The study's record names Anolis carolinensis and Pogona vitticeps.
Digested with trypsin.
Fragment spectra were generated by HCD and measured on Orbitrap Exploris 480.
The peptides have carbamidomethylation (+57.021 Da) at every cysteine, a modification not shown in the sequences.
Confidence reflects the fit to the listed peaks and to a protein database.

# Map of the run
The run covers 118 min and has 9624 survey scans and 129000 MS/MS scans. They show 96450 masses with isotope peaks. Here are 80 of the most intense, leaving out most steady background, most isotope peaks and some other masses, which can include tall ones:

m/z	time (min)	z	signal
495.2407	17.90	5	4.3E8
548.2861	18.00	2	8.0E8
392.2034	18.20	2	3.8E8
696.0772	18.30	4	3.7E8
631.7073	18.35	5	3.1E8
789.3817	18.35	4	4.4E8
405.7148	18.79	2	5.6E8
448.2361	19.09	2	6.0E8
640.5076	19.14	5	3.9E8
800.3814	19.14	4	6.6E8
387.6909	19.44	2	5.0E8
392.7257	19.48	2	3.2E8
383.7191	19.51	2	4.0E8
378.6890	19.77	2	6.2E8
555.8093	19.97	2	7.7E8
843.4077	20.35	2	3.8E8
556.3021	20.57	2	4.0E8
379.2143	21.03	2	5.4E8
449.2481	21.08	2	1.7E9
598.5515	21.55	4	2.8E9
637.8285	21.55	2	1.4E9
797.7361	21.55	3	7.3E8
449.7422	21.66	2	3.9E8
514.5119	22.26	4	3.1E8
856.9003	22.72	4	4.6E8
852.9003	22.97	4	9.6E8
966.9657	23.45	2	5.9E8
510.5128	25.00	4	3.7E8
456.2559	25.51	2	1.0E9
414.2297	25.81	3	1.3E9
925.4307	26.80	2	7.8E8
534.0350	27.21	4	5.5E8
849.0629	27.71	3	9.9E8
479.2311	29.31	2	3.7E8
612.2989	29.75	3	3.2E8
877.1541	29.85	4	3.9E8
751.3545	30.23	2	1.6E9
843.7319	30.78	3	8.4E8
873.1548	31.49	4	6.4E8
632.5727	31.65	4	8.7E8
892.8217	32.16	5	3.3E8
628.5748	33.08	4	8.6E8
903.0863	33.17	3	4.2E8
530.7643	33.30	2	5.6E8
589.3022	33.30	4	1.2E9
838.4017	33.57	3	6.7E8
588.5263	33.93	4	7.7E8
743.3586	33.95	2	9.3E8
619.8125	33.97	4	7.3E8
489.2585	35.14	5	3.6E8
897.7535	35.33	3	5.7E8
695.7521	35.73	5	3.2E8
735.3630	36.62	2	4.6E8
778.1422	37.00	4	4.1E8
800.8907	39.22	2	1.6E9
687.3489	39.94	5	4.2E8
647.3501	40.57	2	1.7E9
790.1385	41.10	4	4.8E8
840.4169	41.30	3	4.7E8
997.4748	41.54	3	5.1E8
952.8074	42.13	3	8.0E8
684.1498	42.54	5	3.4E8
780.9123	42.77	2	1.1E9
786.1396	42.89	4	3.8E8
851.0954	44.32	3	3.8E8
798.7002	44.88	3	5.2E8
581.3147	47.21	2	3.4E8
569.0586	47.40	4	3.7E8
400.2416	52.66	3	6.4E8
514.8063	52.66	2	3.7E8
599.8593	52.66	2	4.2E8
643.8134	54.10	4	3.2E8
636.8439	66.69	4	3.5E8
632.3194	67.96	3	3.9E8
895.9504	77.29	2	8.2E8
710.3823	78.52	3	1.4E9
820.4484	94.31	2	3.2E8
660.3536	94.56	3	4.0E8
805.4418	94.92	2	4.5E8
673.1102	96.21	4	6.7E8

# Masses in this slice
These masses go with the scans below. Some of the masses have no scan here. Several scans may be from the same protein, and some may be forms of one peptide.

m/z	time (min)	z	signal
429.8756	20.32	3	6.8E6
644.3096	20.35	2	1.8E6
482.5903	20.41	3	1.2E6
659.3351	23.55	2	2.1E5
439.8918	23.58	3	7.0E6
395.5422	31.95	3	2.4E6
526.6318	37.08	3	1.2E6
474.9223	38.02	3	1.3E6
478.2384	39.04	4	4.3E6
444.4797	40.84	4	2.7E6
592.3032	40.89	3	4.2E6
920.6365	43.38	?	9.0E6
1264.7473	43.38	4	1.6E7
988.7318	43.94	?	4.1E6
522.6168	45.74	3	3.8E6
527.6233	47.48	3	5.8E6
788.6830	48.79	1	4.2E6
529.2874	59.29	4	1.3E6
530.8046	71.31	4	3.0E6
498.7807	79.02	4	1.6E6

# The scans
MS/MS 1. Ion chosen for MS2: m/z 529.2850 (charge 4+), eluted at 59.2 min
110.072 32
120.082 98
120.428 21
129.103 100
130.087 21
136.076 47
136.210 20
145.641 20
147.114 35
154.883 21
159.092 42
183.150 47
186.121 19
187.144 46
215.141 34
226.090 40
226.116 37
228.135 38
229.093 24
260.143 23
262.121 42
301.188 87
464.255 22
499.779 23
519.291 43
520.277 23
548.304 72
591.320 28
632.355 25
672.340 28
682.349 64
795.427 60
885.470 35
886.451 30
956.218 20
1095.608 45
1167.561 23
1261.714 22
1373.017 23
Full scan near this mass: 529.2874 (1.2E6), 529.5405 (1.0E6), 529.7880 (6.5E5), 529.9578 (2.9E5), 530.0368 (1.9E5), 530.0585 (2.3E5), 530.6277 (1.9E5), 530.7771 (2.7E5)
Marked peaks:
ion	m/z
imm H	110.072
y1-H2O	129.103
y1-NH3	130.087
imm Y	136.076
y1	147.114
imm W	159.092
a2	187.144
b2	215.141
y3	301.188
y4	464.255
y9 2+	499.779
y10 2+	548.304
int PINVHA	632.355
y8	885.470
y10	1095.608
Interpretation: LTWYKNNVPINVHAYPGK, probability 90%
From: Myomesin-1 isoform X1 (MYOM1, A0ABM5GB75)

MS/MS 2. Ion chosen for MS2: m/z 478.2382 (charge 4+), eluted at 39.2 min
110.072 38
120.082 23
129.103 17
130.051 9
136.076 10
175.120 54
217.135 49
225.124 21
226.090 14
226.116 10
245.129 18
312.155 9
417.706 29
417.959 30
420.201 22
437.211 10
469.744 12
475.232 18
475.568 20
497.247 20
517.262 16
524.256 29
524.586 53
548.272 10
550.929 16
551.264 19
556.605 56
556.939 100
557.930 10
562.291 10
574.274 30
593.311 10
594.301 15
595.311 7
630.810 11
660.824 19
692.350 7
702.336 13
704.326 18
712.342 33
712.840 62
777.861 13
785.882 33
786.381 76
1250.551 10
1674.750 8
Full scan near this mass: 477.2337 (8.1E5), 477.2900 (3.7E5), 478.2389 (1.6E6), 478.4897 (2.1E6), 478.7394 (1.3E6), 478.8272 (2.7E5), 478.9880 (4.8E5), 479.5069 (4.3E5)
Marked peaks:
ion	m/z
imm H	110.072
imm F	120.082
b1	130.051
imm Y	136.076
y1	175.120
b2-H2O	225.124
y12 4+	417.706
y12 4+ isotope	417.959
y6 2+	420.201
y3	437.211
y10 3+	475.232
y10 3+ isotope	475.568
y11 3+	524.256
y11 3+ isotope	524.586
y12 3+	556.605
y12 3+ isotope	556.939
y4	574.274
y13 3+	594.301
y9 2+	630.810
int PFYQR	692.350
y5	702.336
y10 2+	712.342
y11 2+	785.882
Interpretation: (+42.01)-SLPFYQRHHQHFDR, probability 99%
From: Myomesin-1 isoform X1 (MYOM1, A0ABM5GB75)

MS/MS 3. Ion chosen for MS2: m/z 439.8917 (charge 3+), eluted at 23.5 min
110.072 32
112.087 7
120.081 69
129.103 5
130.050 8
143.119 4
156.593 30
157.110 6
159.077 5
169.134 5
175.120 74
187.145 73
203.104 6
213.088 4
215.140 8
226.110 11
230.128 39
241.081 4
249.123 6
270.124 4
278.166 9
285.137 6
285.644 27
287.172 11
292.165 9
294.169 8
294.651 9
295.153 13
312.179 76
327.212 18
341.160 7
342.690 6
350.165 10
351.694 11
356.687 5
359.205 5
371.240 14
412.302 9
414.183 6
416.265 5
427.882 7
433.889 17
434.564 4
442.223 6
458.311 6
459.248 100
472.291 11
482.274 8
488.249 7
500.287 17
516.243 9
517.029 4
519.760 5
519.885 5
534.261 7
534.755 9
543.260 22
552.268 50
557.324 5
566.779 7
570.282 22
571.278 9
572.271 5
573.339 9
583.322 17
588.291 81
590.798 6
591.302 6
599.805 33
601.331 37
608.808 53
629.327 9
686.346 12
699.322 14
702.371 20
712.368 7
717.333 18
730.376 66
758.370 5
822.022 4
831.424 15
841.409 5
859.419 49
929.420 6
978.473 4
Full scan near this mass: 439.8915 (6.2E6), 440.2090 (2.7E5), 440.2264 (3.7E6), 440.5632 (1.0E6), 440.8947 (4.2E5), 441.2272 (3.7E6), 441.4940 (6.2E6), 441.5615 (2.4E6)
Marked peaks:
ion	m/z
imm H	110.072
imm R-NH3	112.087
imm F	120.081
y2 2+	156.593
y1-H2O	157.110
y1	175.120
a2	187.145
b2	215.140
y3 2+	230.128
int FH	285.137
y4-H2O 2+	285.644
b5-H2O 2+	292.165
y2-H2O	294.169
y4 2+	294.651
y2-NH3	295.153
y2	312.179
y5-H2O 2+	350.165
b6-H2O 2+	356.687
b3	371.240
precursor-H2O 3+	433.889
y3-NH3	442.223
y3	459.248
a4	472.291
b4-H2O	482.274
b4	500.287
int RETE	516.243
y8-H2O 2+	543.260
y8 2+	552.268
y4-H2O	570.282
b9 2+	572.271
a5	573.339
b5-H2O	583.322
y4	588.291
y9-H2O 2+	599.805
b5	601.331
y9 2+	608.808
y5-H2O	699.322
b6-H2O	712.368
y5	717.333
b6	730.376
a7	831.424
b7-H2O	841.409
b7	859.419
y7-H2O	929.420
Interpretation: TLRETEEFHR, probability 99%
From: Myomesin-1 isoform X1 (MYOM1, A0ABM5GB75)

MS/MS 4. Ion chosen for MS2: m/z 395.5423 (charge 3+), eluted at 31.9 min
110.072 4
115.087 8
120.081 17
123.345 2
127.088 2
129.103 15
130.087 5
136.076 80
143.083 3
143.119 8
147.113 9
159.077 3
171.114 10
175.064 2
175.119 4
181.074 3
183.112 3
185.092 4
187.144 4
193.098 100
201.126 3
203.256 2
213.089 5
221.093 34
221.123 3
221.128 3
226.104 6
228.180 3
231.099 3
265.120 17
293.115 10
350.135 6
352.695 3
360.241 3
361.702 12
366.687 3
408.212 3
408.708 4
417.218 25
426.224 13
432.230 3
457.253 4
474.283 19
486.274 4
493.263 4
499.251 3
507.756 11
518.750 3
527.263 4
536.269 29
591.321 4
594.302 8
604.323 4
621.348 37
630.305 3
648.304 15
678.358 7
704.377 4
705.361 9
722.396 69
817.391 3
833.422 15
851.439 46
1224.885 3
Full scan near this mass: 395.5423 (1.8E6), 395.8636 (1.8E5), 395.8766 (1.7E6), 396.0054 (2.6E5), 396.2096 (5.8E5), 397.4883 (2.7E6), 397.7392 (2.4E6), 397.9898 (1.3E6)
Marked peaks:
ion	m/z
imm F	120.081
y1-H2O	129.103
y1-NH3	130.087
imm Y	136.076
a2	143.119
y1	147.113
b2	171.114
int GY-CO	193.098
int ET-H2O	213.089
int GY	221.093
int ET	231.099
int YE-CO	265.120
int YE	293.115
int GYE	350.135
y6-H2O 2+	352.695
y3	360.241
y6 2+	361.702
y7-H2O 2+	417.218
y7 2+	426.224
y4-NH3	457.253
y4	474.283
y8 2+	507.756
y9-H2O 2+	527.263
y9 2+	536.269
y5-NH3	604.323
y5	621.348
y6	722.396
y7-H2O	833.422
y7	851.439
Interpretation: LGYETFNRGK, probability 99%
From: Myomesin-1 isoform X1 (MYOM1, A0ABM5GB75)

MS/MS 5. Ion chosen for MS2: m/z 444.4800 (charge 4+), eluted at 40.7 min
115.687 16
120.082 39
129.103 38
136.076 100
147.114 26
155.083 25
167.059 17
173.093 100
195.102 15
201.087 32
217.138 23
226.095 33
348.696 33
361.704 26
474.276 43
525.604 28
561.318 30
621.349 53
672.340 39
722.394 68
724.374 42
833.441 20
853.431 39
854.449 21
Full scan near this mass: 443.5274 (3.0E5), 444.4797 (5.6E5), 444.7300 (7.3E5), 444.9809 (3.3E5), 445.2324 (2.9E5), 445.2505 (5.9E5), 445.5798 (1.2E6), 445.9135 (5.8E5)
Compared with scan 4, the neutral mass is about 590.29 Da heavier. Shared peaks include that scan's y1, y4, y5, y6 and y6 2+.
Marked peaks:
ion	m/z
imm F	120.082
y1-H2O	129.103
imm Y	136.076
y1	147.114
a2	173.093
b2	201.087
y6 2+	361.704
y4	474.276
y13 3+	525.604
y5	621.349
y6	722.394
y7-H2O	833.441
Interpretation: AEAYRLGYETFNRGK, probability 90%
From: Myomesin-1 isoform X1 (MYOM1, A0ABM5GB75)

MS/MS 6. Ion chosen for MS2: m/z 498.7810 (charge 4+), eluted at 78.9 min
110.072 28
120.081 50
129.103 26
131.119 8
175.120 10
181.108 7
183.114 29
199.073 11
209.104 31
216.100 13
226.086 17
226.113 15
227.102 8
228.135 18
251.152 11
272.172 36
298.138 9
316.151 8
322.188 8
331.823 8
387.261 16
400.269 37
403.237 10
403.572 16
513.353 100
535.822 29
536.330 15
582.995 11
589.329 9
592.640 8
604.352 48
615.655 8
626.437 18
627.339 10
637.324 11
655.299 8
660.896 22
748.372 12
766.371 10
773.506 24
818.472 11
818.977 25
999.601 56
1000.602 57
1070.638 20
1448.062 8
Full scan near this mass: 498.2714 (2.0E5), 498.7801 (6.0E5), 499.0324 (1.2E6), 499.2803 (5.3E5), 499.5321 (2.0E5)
Marked peaks:
ion	m/z
imm H	110.072
imm F	120.081
y1	175.120
int HA-CO	181.108
int HA	209.104
int PE	227.102
b2	228.135
int LH	251.152
y2	272.172
int DSL	316.151
int LHA	322.188
y6 2+	387.261
y3	400.269
y10 3+	403.237
y4	513.353
y9 2+	535.822
y10 2+	604.352
y5	626.437
b6-NH3	655.299
y11 2+	660.896
y6	773.506
y14 2+	818.472
y8	999.601
y8 isotope	1000.602
y9	1070.638
Interpretation: LNEDSLLHAPEFIIKPR, probability 99%
From: Myomesin-1 isoform X1 (MYOM1, A0ABM5GB75)

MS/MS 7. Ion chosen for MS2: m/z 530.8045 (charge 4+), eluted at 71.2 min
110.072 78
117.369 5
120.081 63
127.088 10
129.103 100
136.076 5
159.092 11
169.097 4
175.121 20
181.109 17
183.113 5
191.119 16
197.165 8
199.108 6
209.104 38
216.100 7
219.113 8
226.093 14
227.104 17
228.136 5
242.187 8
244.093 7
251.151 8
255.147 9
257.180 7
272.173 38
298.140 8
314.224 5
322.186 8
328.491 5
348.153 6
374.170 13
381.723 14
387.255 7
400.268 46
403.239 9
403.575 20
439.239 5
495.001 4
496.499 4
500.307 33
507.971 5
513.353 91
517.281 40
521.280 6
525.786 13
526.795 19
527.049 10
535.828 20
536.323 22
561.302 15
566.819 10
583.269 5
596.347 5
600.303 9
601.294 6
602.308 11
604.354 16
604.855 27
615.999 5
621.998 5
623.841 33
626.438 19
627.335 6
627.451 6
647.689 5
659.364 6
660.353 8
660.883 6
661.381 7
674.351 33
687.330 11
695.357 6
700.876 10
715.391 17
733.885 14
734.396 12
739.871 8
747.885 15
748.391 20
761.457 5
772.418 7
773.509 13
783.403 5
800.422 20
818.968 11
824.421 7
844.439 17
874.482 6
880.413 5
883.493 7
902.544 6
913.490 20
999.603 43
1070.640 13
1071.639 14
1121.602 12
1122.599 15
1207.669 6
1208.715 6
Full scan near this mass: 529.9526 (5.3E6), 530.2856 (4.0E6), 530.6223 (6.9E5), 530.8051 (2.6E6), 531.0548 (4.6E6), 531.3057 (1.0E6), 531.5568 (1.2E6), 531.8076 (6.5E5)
Compared with scan 6, this peptide measures about 128.09 Da heavier. The peaks in common include that scan's y5, y6, y6 2+, y8, y9, y9 2+, y10 2+ and y10 3+.
Marked peaks:
ion	m/z
imm H	110.072
imm F	120.081
int AP	169.097
y1	175.121
int HA-CO	181.109
int PE-CO	199.108
int HA	209.104
int NE-CO	216.100
int PE	227.104
int LN	228.136
b2	242.187
int NE	244.093
int LH	251.151
y2-NH3	255.147
y4 2+	257.180
y2	272.173
int APE	298.140
int LHA	322.186
int PEF	374.170
y6 2+	387.255
y3	400.268
y10 3+	403.239
y8 2+	500.307
y4	513.353
b9 2+	525.786
y9 2+	535.828
b10 2+	561.302
b5-NH3	583.269
b5	600.303
y10 2+	604.354
y5	626.438
b12 2+	674.351
b6	687.330
b13 2+	747.885
b13 2+ isotope	748.391
a7	772.418
y6	773.509
b7	800.422
y15-NH3 2+	874.482
y7	902.544
y8	999.603
y9	1070.640
y9 isotope	1071.639
b10	1121.602
b10 isotope	1122.599
Interpretation: KLNEDSLLHAPEFIIKPR, probability 99%
From: Myomesin-1 isoform X1 (MYOM1, A0ABM5GB75)

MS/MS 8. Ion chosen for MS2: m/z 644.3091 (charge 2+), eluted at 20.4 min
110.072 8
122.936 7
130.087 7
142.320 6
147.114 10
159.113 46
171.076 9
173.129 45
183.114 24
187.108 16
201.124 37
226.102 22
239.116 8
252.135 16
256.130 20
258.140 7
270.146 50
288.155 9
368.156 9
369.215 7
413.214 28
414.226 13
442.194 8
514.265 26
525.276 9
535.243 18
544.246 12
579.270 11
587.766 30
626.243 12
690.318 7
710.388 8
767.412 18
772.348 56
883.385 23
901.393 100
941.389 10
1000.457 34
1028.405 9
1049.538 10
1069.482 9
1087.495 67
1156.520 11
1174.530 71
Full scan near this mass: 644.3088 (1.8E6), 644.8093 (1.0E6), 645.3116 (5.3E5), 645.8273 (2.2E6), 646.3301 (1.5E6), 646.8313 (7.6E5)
Marked peaks:
ion	m/z
imm H	110.072
y1-NH3	130.087
y1	147.114
int SV-CO	159.113
a2	173.129
b2-H2O	183.114
int SV	187.108
b2	201.124
int TH	239.116
y2-H2O	258.140
b3-H2O	270.146
b3	288.155
int ETH	368.156
b4-H2O	369.215
y3	413.214
y7-H2O 2+	442.194
y4	514.265
y9-H2O 2+	535.243
y9 2+	544.246
y10 2+	587.766
y6	772.348
y7-H2O	883.385
y7	901.393
y8	1000.457
y9-H2O	1069.482
y9	1087.495
y10-H2O	1156.520
y10	1174.530
Interpretation: ISSVEEETHEK, probability 99%
From: Myomesin-1 isoform X1 (MYOM1, A0ABM5GB75)

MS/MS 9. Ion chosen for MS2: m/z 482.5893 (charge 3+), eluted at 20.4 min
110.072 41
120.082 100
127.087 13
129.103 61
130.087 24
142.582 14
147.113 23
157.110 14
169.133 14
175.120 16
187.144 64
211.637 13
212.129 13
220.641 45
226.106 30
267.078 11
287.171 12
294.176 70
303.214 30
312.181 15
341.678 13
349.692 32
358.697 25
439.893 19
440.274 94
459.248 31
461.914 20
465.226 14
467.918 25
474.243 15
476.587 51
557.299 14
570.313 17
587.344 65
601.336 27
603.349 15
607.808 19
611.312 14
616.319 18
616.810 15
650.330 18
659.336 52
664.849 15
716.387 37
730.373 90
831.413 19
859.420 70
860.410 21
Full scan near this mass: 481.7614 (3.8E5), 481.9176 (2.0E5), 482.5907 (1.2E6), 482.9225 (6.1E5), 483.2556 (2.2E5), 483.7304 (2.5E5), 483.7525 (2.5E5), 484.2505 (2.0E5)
Relative to scan 3, this peptide measures about 128.09 Da heavier. The peaks in common include scan 3's b5, b6 and b7. Shifted by that mass, divided by the ion's charge: scan 3's y1 to 303.214 (y2 here), y2 to 440.274 (y3 here), y2 2+ to 220.641 (y3 2+ here), y3 to 587.344 (y4 here), y3 2+ to 294.176 (y4 2+ here).
Marked peaks:
ion	m/z
imm H	110.072
imm F	120.082
y1-H2O	129.103
y1-NH3	130.087
y1	147.113
a2	187.144
y3-NH3 2+	212.129
y3 2+	220.641
y4 2+	294.176
y2	303.214
y5-H2O 2+	349.692
y5 2+	358.697
y3	440.274
y7-NH3 2+	465.226
precursor-H2O 3+	476.587
y4-NH3	570.313
y4	587.344
b5	601.336
y9-NH3 2+	607.808
y9 2+	616.319
b10 2+	650.330
y5	716.387
b6	730.373
b7	859.420
Interpretation: TLRETEEFHRK, probability 99%
From: Myomesin-1 isoform X1 (MYOM1, A0ABM5GB75)

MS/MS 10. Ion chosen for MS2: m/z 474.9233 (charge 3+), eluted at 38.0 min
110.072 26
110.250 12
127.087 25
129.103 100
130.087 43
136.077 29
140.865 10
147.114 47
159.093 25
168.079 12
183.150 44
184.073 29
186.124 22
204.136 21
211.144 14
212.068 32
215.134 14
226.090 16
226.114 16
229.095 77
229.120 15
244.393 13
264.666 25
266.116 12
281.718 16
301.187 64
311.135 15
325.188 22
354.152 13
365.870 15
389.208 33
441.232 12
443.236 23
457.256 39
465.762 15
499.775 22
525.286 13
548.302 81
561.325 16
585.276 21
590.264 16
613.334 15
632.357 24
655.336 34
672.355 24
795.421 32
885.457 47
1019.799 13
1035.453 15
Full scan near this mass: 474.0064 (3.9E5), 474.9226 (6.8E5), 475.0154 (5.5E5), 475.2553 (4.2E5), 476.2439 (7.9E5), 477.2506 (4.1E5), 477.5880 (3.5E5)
Against scan 1, the neutral mass is about 691.36 Da lighter. Recurring here: scan 1's y1, y3, y8, y9 2+ and y10 2+.
Marked peaks:
ion	m/z
imm H	110.072
y1-H2O	129.103
y1-NH3	130.087
imm Y	136.077
y1	147.114
int PI-CO	183.150
y2-H2O	186.124
y2	204.136
int PI	211.144
b2-NH3	212.068
b2	229.095
y3	301.187
b3-NH3	311.135
int PIN	325.188
y10 3+	365.870
y8 2+	443.236
y9 2+	499.775
y10 2+	548.302
int PINVHA	632.357
y6-NH3	655.336
y6	672.355
y8	885.457
Interpretation: NNVPINVHAYPGK, probability 99%
From: Myomesin-1 isoform X1 (MYOM1, A0ABM5GB75)

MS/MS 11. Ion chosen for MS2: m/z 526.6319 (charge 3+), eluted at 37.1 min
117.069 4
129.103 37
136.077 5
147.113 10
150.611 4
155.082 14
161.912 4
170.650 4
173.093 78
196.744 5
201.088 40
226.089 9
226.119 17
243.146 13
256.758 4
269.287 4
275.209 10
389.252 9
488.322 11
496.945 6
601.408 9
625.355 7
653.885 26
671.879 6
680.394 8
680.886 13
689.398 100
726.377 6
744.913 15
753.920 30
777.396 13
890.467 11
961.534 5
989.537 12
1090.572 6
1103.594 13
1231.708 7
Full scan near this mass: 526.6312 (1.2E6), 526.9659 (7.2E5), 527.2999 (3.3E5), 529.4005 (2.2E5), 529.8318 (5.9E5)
Marked peaks:
ion	m/z
y1-H2O	129.103
imm Y	136.077
y1	147.113
a2	173.093
b2	201.088
int NK	243.146
y2	275.209
y3	389.252
y4	488.322
y5	601.408
y11 2+	653.885
y12-H2O 2+	680.394
y12-NH3 2+	680.886
y12 2+	689.398
y13-H2O 2+	744.913
y13 2+	753.920
b10	1090.572
Interpretation: AEAYRLGSELVNKK, probability 99%
From: Myomesin-1 isoform X1 (MYOM1, A0ABM5GB75)

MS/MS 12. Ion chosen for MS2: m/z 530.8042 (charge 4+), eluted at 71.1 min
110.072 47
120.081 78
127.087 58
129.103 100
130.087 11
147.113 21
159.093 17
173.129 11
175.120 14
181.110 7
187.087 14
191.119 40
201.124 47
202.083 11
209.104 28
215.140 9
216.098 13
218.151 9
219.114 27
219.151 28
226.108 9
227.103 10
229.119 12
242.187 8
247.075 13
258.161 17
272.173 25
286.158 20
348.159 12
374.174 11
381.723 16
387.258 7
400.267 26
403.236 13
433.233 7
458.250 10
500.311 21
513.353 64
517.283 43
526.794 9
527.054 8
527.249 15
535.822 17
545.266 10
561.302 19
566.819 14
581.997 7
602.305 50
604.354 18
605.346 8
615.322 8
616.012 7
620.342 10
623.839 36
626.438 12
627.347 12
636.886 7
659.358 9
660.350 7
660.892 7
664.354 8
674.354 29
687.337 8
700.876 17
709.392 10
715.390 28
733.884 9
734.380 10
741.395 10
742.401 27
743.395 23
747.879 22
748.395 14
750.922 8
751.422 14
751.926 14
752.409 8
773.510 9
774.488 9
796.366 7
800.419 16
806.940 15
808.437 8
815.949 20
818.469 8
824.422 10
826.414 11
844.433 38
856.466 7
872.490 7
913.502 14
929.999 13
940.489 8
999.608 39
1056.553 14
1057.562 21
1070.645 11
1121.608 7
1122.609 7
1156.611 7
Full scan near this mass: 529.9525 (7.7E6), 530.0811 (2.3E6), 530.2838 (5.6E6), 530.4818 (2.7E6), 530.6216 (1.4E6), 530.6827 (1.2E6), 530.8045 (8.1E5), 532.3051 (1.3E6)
The same precursor as scan 7 and at about the same time. Recurring here: that scan's y6, y6 2+, y8, y8 2+, y9, y9 2+, y10 2+ and y10 3+.
Marked peaks:
ion	m/z
imm H	110.072
imm F	120.081
y1	175.120
b2	242.187
y2	272.173
int PEF	374.174
y6 2+	387.258
y3	400.267
y10 3+	403.236
y8 2+	500.311
y4	513.353
y9 2+	535.822
b10 2+	561.302
y10 2+	604.354
y5	626.438
y11 2+	660.892
b12 2+	674.354
b6	687.337
b13 2+	747.879
y6	773.510
b7	800.419
y14 2+	818.469
b8	913.502
y8	999.608
y9	1070.645
b10	1121.608
b10 isotope	1122.609
Interpretation: KLNEDSLLHAPEFIIKPR, probability 99%
From: Myomesin-1 isoform X1 (MYOM1, A0ABM5GB75)
Another precursor seems to contribute: AFELGSPWR, charge 2, m/z 531.77; its peaks: b2 219.114, b3 348.159, y3 458.250, y5 602.305, y6 715.390, y7 844.433

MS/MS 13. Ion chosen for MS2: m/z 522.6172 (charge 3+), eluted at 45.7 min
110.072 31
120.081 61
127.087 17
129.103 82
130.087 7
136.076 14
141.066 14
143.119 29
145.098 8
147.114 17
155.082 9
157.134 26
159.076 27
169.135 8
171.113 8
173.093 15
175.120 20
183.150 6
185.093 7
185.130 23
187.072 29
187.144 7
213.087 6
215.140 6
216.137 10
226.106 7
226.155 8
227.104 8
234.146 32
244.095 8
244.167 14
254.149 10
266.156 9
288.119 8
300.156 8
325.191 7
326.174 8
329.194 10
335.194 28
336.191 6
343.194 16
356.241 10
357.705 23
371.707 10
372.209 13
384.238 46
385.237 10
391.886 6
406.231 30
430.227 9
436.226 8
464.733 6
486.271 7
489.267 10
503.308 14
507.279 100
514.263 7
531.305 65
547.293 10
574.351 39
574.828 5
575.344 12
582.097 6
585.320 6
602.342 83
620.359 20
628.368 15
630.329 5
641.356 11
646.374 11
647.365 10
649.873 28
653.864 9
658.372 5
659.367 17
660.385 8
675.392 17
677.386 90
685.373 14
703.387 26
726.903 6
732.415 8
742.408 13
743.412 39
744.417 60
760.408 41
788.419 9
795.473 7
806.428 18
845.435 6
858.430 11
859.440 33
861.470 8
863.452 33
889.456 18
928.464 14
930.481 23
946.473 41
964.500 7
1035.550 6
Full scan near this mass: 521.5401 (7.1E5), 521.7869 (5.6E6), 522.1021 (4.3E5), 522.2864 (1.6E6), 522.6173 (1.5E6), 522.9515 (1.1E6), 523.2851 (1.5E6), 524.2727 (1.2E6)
Marked peaks:
ion	m/z
imm F	120.081
y1-H2O	129.103
y1-NH3	130.087
int TG-H2O	141.066
int GI-CO	143.119
int AT-CO	145.098
y1	147.114
int AT-H2O	155.082
int TG	159.076
int GI	171.113
int AT	173.093
int GE	187.072
int IT-CO	187.144
int IT	215.140
y2-H2O	216.137
y2	234.146
int GEG	244.095
b4 2+	266.156
int TGE	288.119
int EGI	300.156
y3	335.194
b6-H2O 2+	343.194
a3	356.241
b7-H2O 2+	371.707
b3	384.238
y4	406.231
b8-H2O 2+	436.226
b9-H2O 2+	464.733
y5-H2O	489.267
a4	503.308
y5	507.279
b4	531.305
a5	574.351
b5-NH3	585.320
b5	602.342
y6	620.359
y7-H2O	659.367
a6	675.392
y7	677.386
b6-H2O	685.373
b6	703.387
a7	732.415
b7-H2O	742.408
b7	760.408
y8-H2O	788.419
y8	806.428
y9-H2O	845.435
y9	863.452
b8	889.456
b9-H2O	928.464
b9	946.473
y10	964.500
Interpretation: RNLFATGEGITATSK, probability 99%
From: Myomesin-1 isoform X1 (MYOM1, A0ABM5GB75)

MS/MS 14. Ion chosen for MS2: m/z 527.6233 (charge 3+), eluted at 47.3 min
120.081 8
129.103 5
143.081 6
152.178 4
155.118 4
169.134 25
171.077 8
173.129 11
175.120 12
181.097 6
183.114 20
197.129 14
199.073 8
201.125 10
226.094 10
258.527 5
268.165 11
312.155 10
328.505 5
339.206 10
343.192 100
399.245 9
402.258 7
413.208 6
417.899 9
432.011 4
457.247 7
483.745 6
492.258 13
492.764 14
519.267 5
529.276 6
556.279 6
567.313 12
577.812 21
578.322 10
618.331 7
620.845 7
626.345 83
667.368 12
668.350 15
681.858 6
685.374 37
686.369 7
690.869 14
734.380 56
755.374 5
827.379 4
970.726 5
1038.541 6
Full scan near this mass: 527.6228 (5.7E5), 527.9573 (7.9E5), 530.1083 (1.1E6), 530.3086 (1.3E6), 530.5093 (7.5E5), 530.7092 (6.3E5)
Marked peaks:
ion	m/z
int AA	143.081
int PV-CO	169.134
a2	173.129
y1	175.120
b2-H2O	183.114
int PV	197.129
b2	201.125
int PVA	268.165
b3-H2O	312.155
int PVAA	339.206
y6 2+	343.192
y3	402.258
y12 3+	417.899
y8 2+	457.247
y9 2+	492.764
int PVAALD	567.313
y11 2+	577.812
y12 2+	626.345
y6-H2O	667.368
b7	668.350
y13-H2O 2+	681.858
y6	685.374
y13 2+	690.869
y14 2+	734.380
y10-NH3	1038.541
Interpretation: ISEPVAALDPADRAR, probability 99%
From: Myomesin-1 isoform X1 (MYOM1, A0ABM5GB75)

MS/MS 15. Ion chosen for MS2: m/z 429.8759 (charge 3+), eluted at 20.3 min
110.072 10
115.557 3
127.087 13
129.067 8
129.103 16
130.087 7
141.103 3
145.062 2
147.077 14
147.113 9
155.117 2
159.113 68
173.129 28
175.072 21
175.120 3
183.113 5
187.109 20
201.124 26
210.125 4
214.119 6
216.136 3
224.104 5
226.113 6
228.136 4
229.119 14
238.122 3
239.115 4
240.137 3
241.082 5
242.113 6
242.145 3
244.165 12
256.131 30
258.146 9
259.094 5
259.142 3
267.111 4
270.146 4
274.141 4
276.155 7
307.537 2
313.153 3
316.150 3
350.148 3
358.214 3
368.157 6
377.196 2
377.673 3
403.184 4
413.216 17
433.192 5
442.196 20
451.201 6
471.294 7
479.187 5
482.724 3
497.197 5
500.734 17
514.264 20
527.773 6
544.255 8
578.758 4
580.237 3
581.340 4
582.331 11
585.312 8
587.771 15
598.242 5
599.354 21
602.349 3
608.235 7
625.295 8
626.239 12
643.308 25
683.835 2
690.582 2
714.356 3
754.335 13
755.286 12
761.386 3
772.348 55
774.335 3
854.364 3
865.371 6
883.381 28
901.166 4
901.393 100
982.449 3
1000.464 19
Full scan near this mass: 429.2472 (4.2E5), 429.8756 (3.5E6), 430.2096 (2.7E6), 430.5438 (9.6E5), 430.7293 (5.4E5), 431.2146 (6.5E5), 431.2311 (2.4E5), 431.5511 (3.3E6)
Same neutral mass as scan 8, in a different charge state and at about the same time. The peaks in common include scan 8's y1, y3, y4, y6, y7, y8, y9 2+ and y10 2+.
Marked peaks:
ion	m/z
imm H	110.072
y1-H2O	129.103
y1-NH3	130.087
int SS-CO	147.077
y1	147.113
int SV-CO	159.113
a2	173.129
int SS	175.072
b2-H2O	183.113
int SV	187.109
b2	201.124
int VE	229.119
int TH	239.115
int EE-H2O	241.082
int SSV-H2O	256.131
y2-H2O	258.146
int EE	259.094
int HE	267.111
b3-H2O	270.146
int SSV	274.141
y2	276.155
y5-H2O 2+	313.153
int SVE	316.150
int ETH-H2O	350.148
int ETH	368.157
y6-H2O 2+	377.673
int SSVE	403.184
y3	413.216
y7-H2O 2+	442.196
y7 2+	451.201
y8 2+	500.734
y4	514.264
y9 2+	544.255
y10-H2O 2+	578.758
y10 2+	587.771
y5-H2O	625.295
y5	643.308
y6-H2O	754.335
y6	772.348
y7-H2O	883.381
y7	901.393
y8-H2O	982.449
y8	1000.464
Interpretation: ISSVEEETHEK, probability 99%
From: Myomesin-1 isoform X1 (MYOM1, A0ABM5GB75)

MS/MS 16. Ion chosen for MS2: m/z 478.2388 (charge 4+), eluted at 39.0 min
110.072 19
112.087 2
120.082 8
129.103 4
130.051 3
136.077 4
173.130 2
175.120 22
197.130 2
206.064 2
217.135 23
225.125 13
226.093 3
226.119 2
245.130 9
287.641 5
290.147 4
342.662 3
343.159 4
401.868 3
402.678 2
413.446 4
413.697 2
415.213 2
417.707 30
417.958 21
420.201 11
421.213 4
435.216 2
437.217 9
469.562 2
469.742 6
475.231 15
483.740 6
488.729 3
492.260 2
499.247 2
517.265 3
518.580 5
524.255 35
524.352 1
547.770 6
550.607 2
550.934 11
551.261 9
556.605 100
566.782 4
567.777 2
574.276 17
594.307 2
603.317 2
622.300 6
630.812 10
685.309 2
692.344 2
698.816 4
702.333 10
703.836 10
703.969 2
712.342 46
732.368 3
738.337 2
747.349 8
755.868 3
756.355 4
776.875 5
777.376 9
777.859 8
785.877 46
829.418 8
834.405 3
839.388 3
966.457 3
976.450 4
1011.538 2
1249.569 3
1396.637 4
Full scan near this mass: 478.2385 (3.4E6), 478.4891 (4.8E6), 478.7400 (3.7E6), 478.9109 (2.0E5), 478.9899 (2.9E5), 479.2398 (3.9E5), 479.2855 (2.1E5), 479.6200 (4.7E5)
The same precursor as scan 2 and at about the same time. Recurring here: scan 2's y9 2+, y10 2+, y10 3+, y11 2+, y11 3+, y12 3+, y12 4+ and y13 3+.
Marked peaks:
ion	m/z
imm H	110.072
imm R-NH3	112.087
imm F	120.082
b1	130.051
imm Y	136.077
y1	175.120
int PF-CO	217.135
b2-H2O	225.125
int PF	245.130
y4 2+	287.641
y2	290.147
y5-H2O 2+	342.662
y5-NH3 2+	343.159
y12 4+	417.707
y12 4+ isotope	417.958
y6 2+	420.201
y3	437.217
y10 3+	475.231
y7 2+	488.729
y11 3+	524.255
y12 3+	556.605
y8 2+	566.782
y4	574.276
y13 3+	594.307
y9-NH3 2+	622.300
y9 2+	630.812
y5-NH3	685.309
y5	702.333
y10-NH3 2+	703.836
y10 2+	712.342
y11-H2O 2+	776.875
y11-H2O 2+ isotope	777.376
y11 2+	785.877
int PFYQRH	829.418
y12 2+	834.405
y6	839.388
y7	976.450
Interpretation: (+42.01)-SLPFYQRHHQHFDR, probability 99%
From: Myomesin-1 isoform X1 (MYOM1, A0ABM5GB75)

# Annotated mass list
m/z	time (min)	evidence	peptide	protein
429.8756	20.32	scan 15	ISSVEEETHEK	MYOM1
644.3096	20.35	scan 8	ISSVEEETHEK	MYOM1
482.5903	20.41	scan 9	TLRETEEFHRK	MYOM1
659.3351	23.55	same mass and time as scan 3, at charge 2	TLRETEEFHR	MYOM1
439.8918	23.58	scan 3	TLRETEEFHR	MYOM1
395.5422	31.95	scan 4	LGYETFNRGK	MYOM1
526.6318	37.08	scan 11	AEAYRLGSELVNKK	MYOM1
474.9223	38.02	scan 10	NNVPINVHAYPGK	MYOM1
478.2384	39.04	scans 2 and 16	(+42.01)-SLPFYQRHHQHFDR	MYOM1
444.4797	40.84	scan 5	AEAYRLGYETFNRGK	MYOM1
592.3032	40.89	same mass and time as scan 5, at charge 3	AEAYRLGYETFNRGK	MYOM1
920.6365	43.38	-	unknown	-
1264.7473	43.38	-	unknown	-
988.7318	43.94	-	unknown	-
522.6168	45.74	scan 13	RNLFATGEGITATSK	MYOM1
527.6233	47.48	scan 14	ISEPVAALDPADRAR	MYOM1
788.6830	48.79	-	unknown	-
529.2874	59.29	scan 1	LTWYKNNVPINVHAYPGK	MYOM1
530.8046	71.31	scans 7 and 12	KLNEDSLLHAPEFIIKPR	MYOM1
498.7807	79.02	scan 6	LNEDSLLHAPEFIIKPR	MYOM1

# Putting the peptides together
- Scans 1, 2, 3, 4, 5, 6, 7, 8, 9, 10, 11, 12, 13, 14, 15 and 16: 13 peptides of Myomesin-1 isoform X1 (MYOM1, A0ABM5GB75). These scans cover residues 2-15, 95-123, 187-201, 203-213, 232-259, 283-300 and 574-588 of its 1745 residues.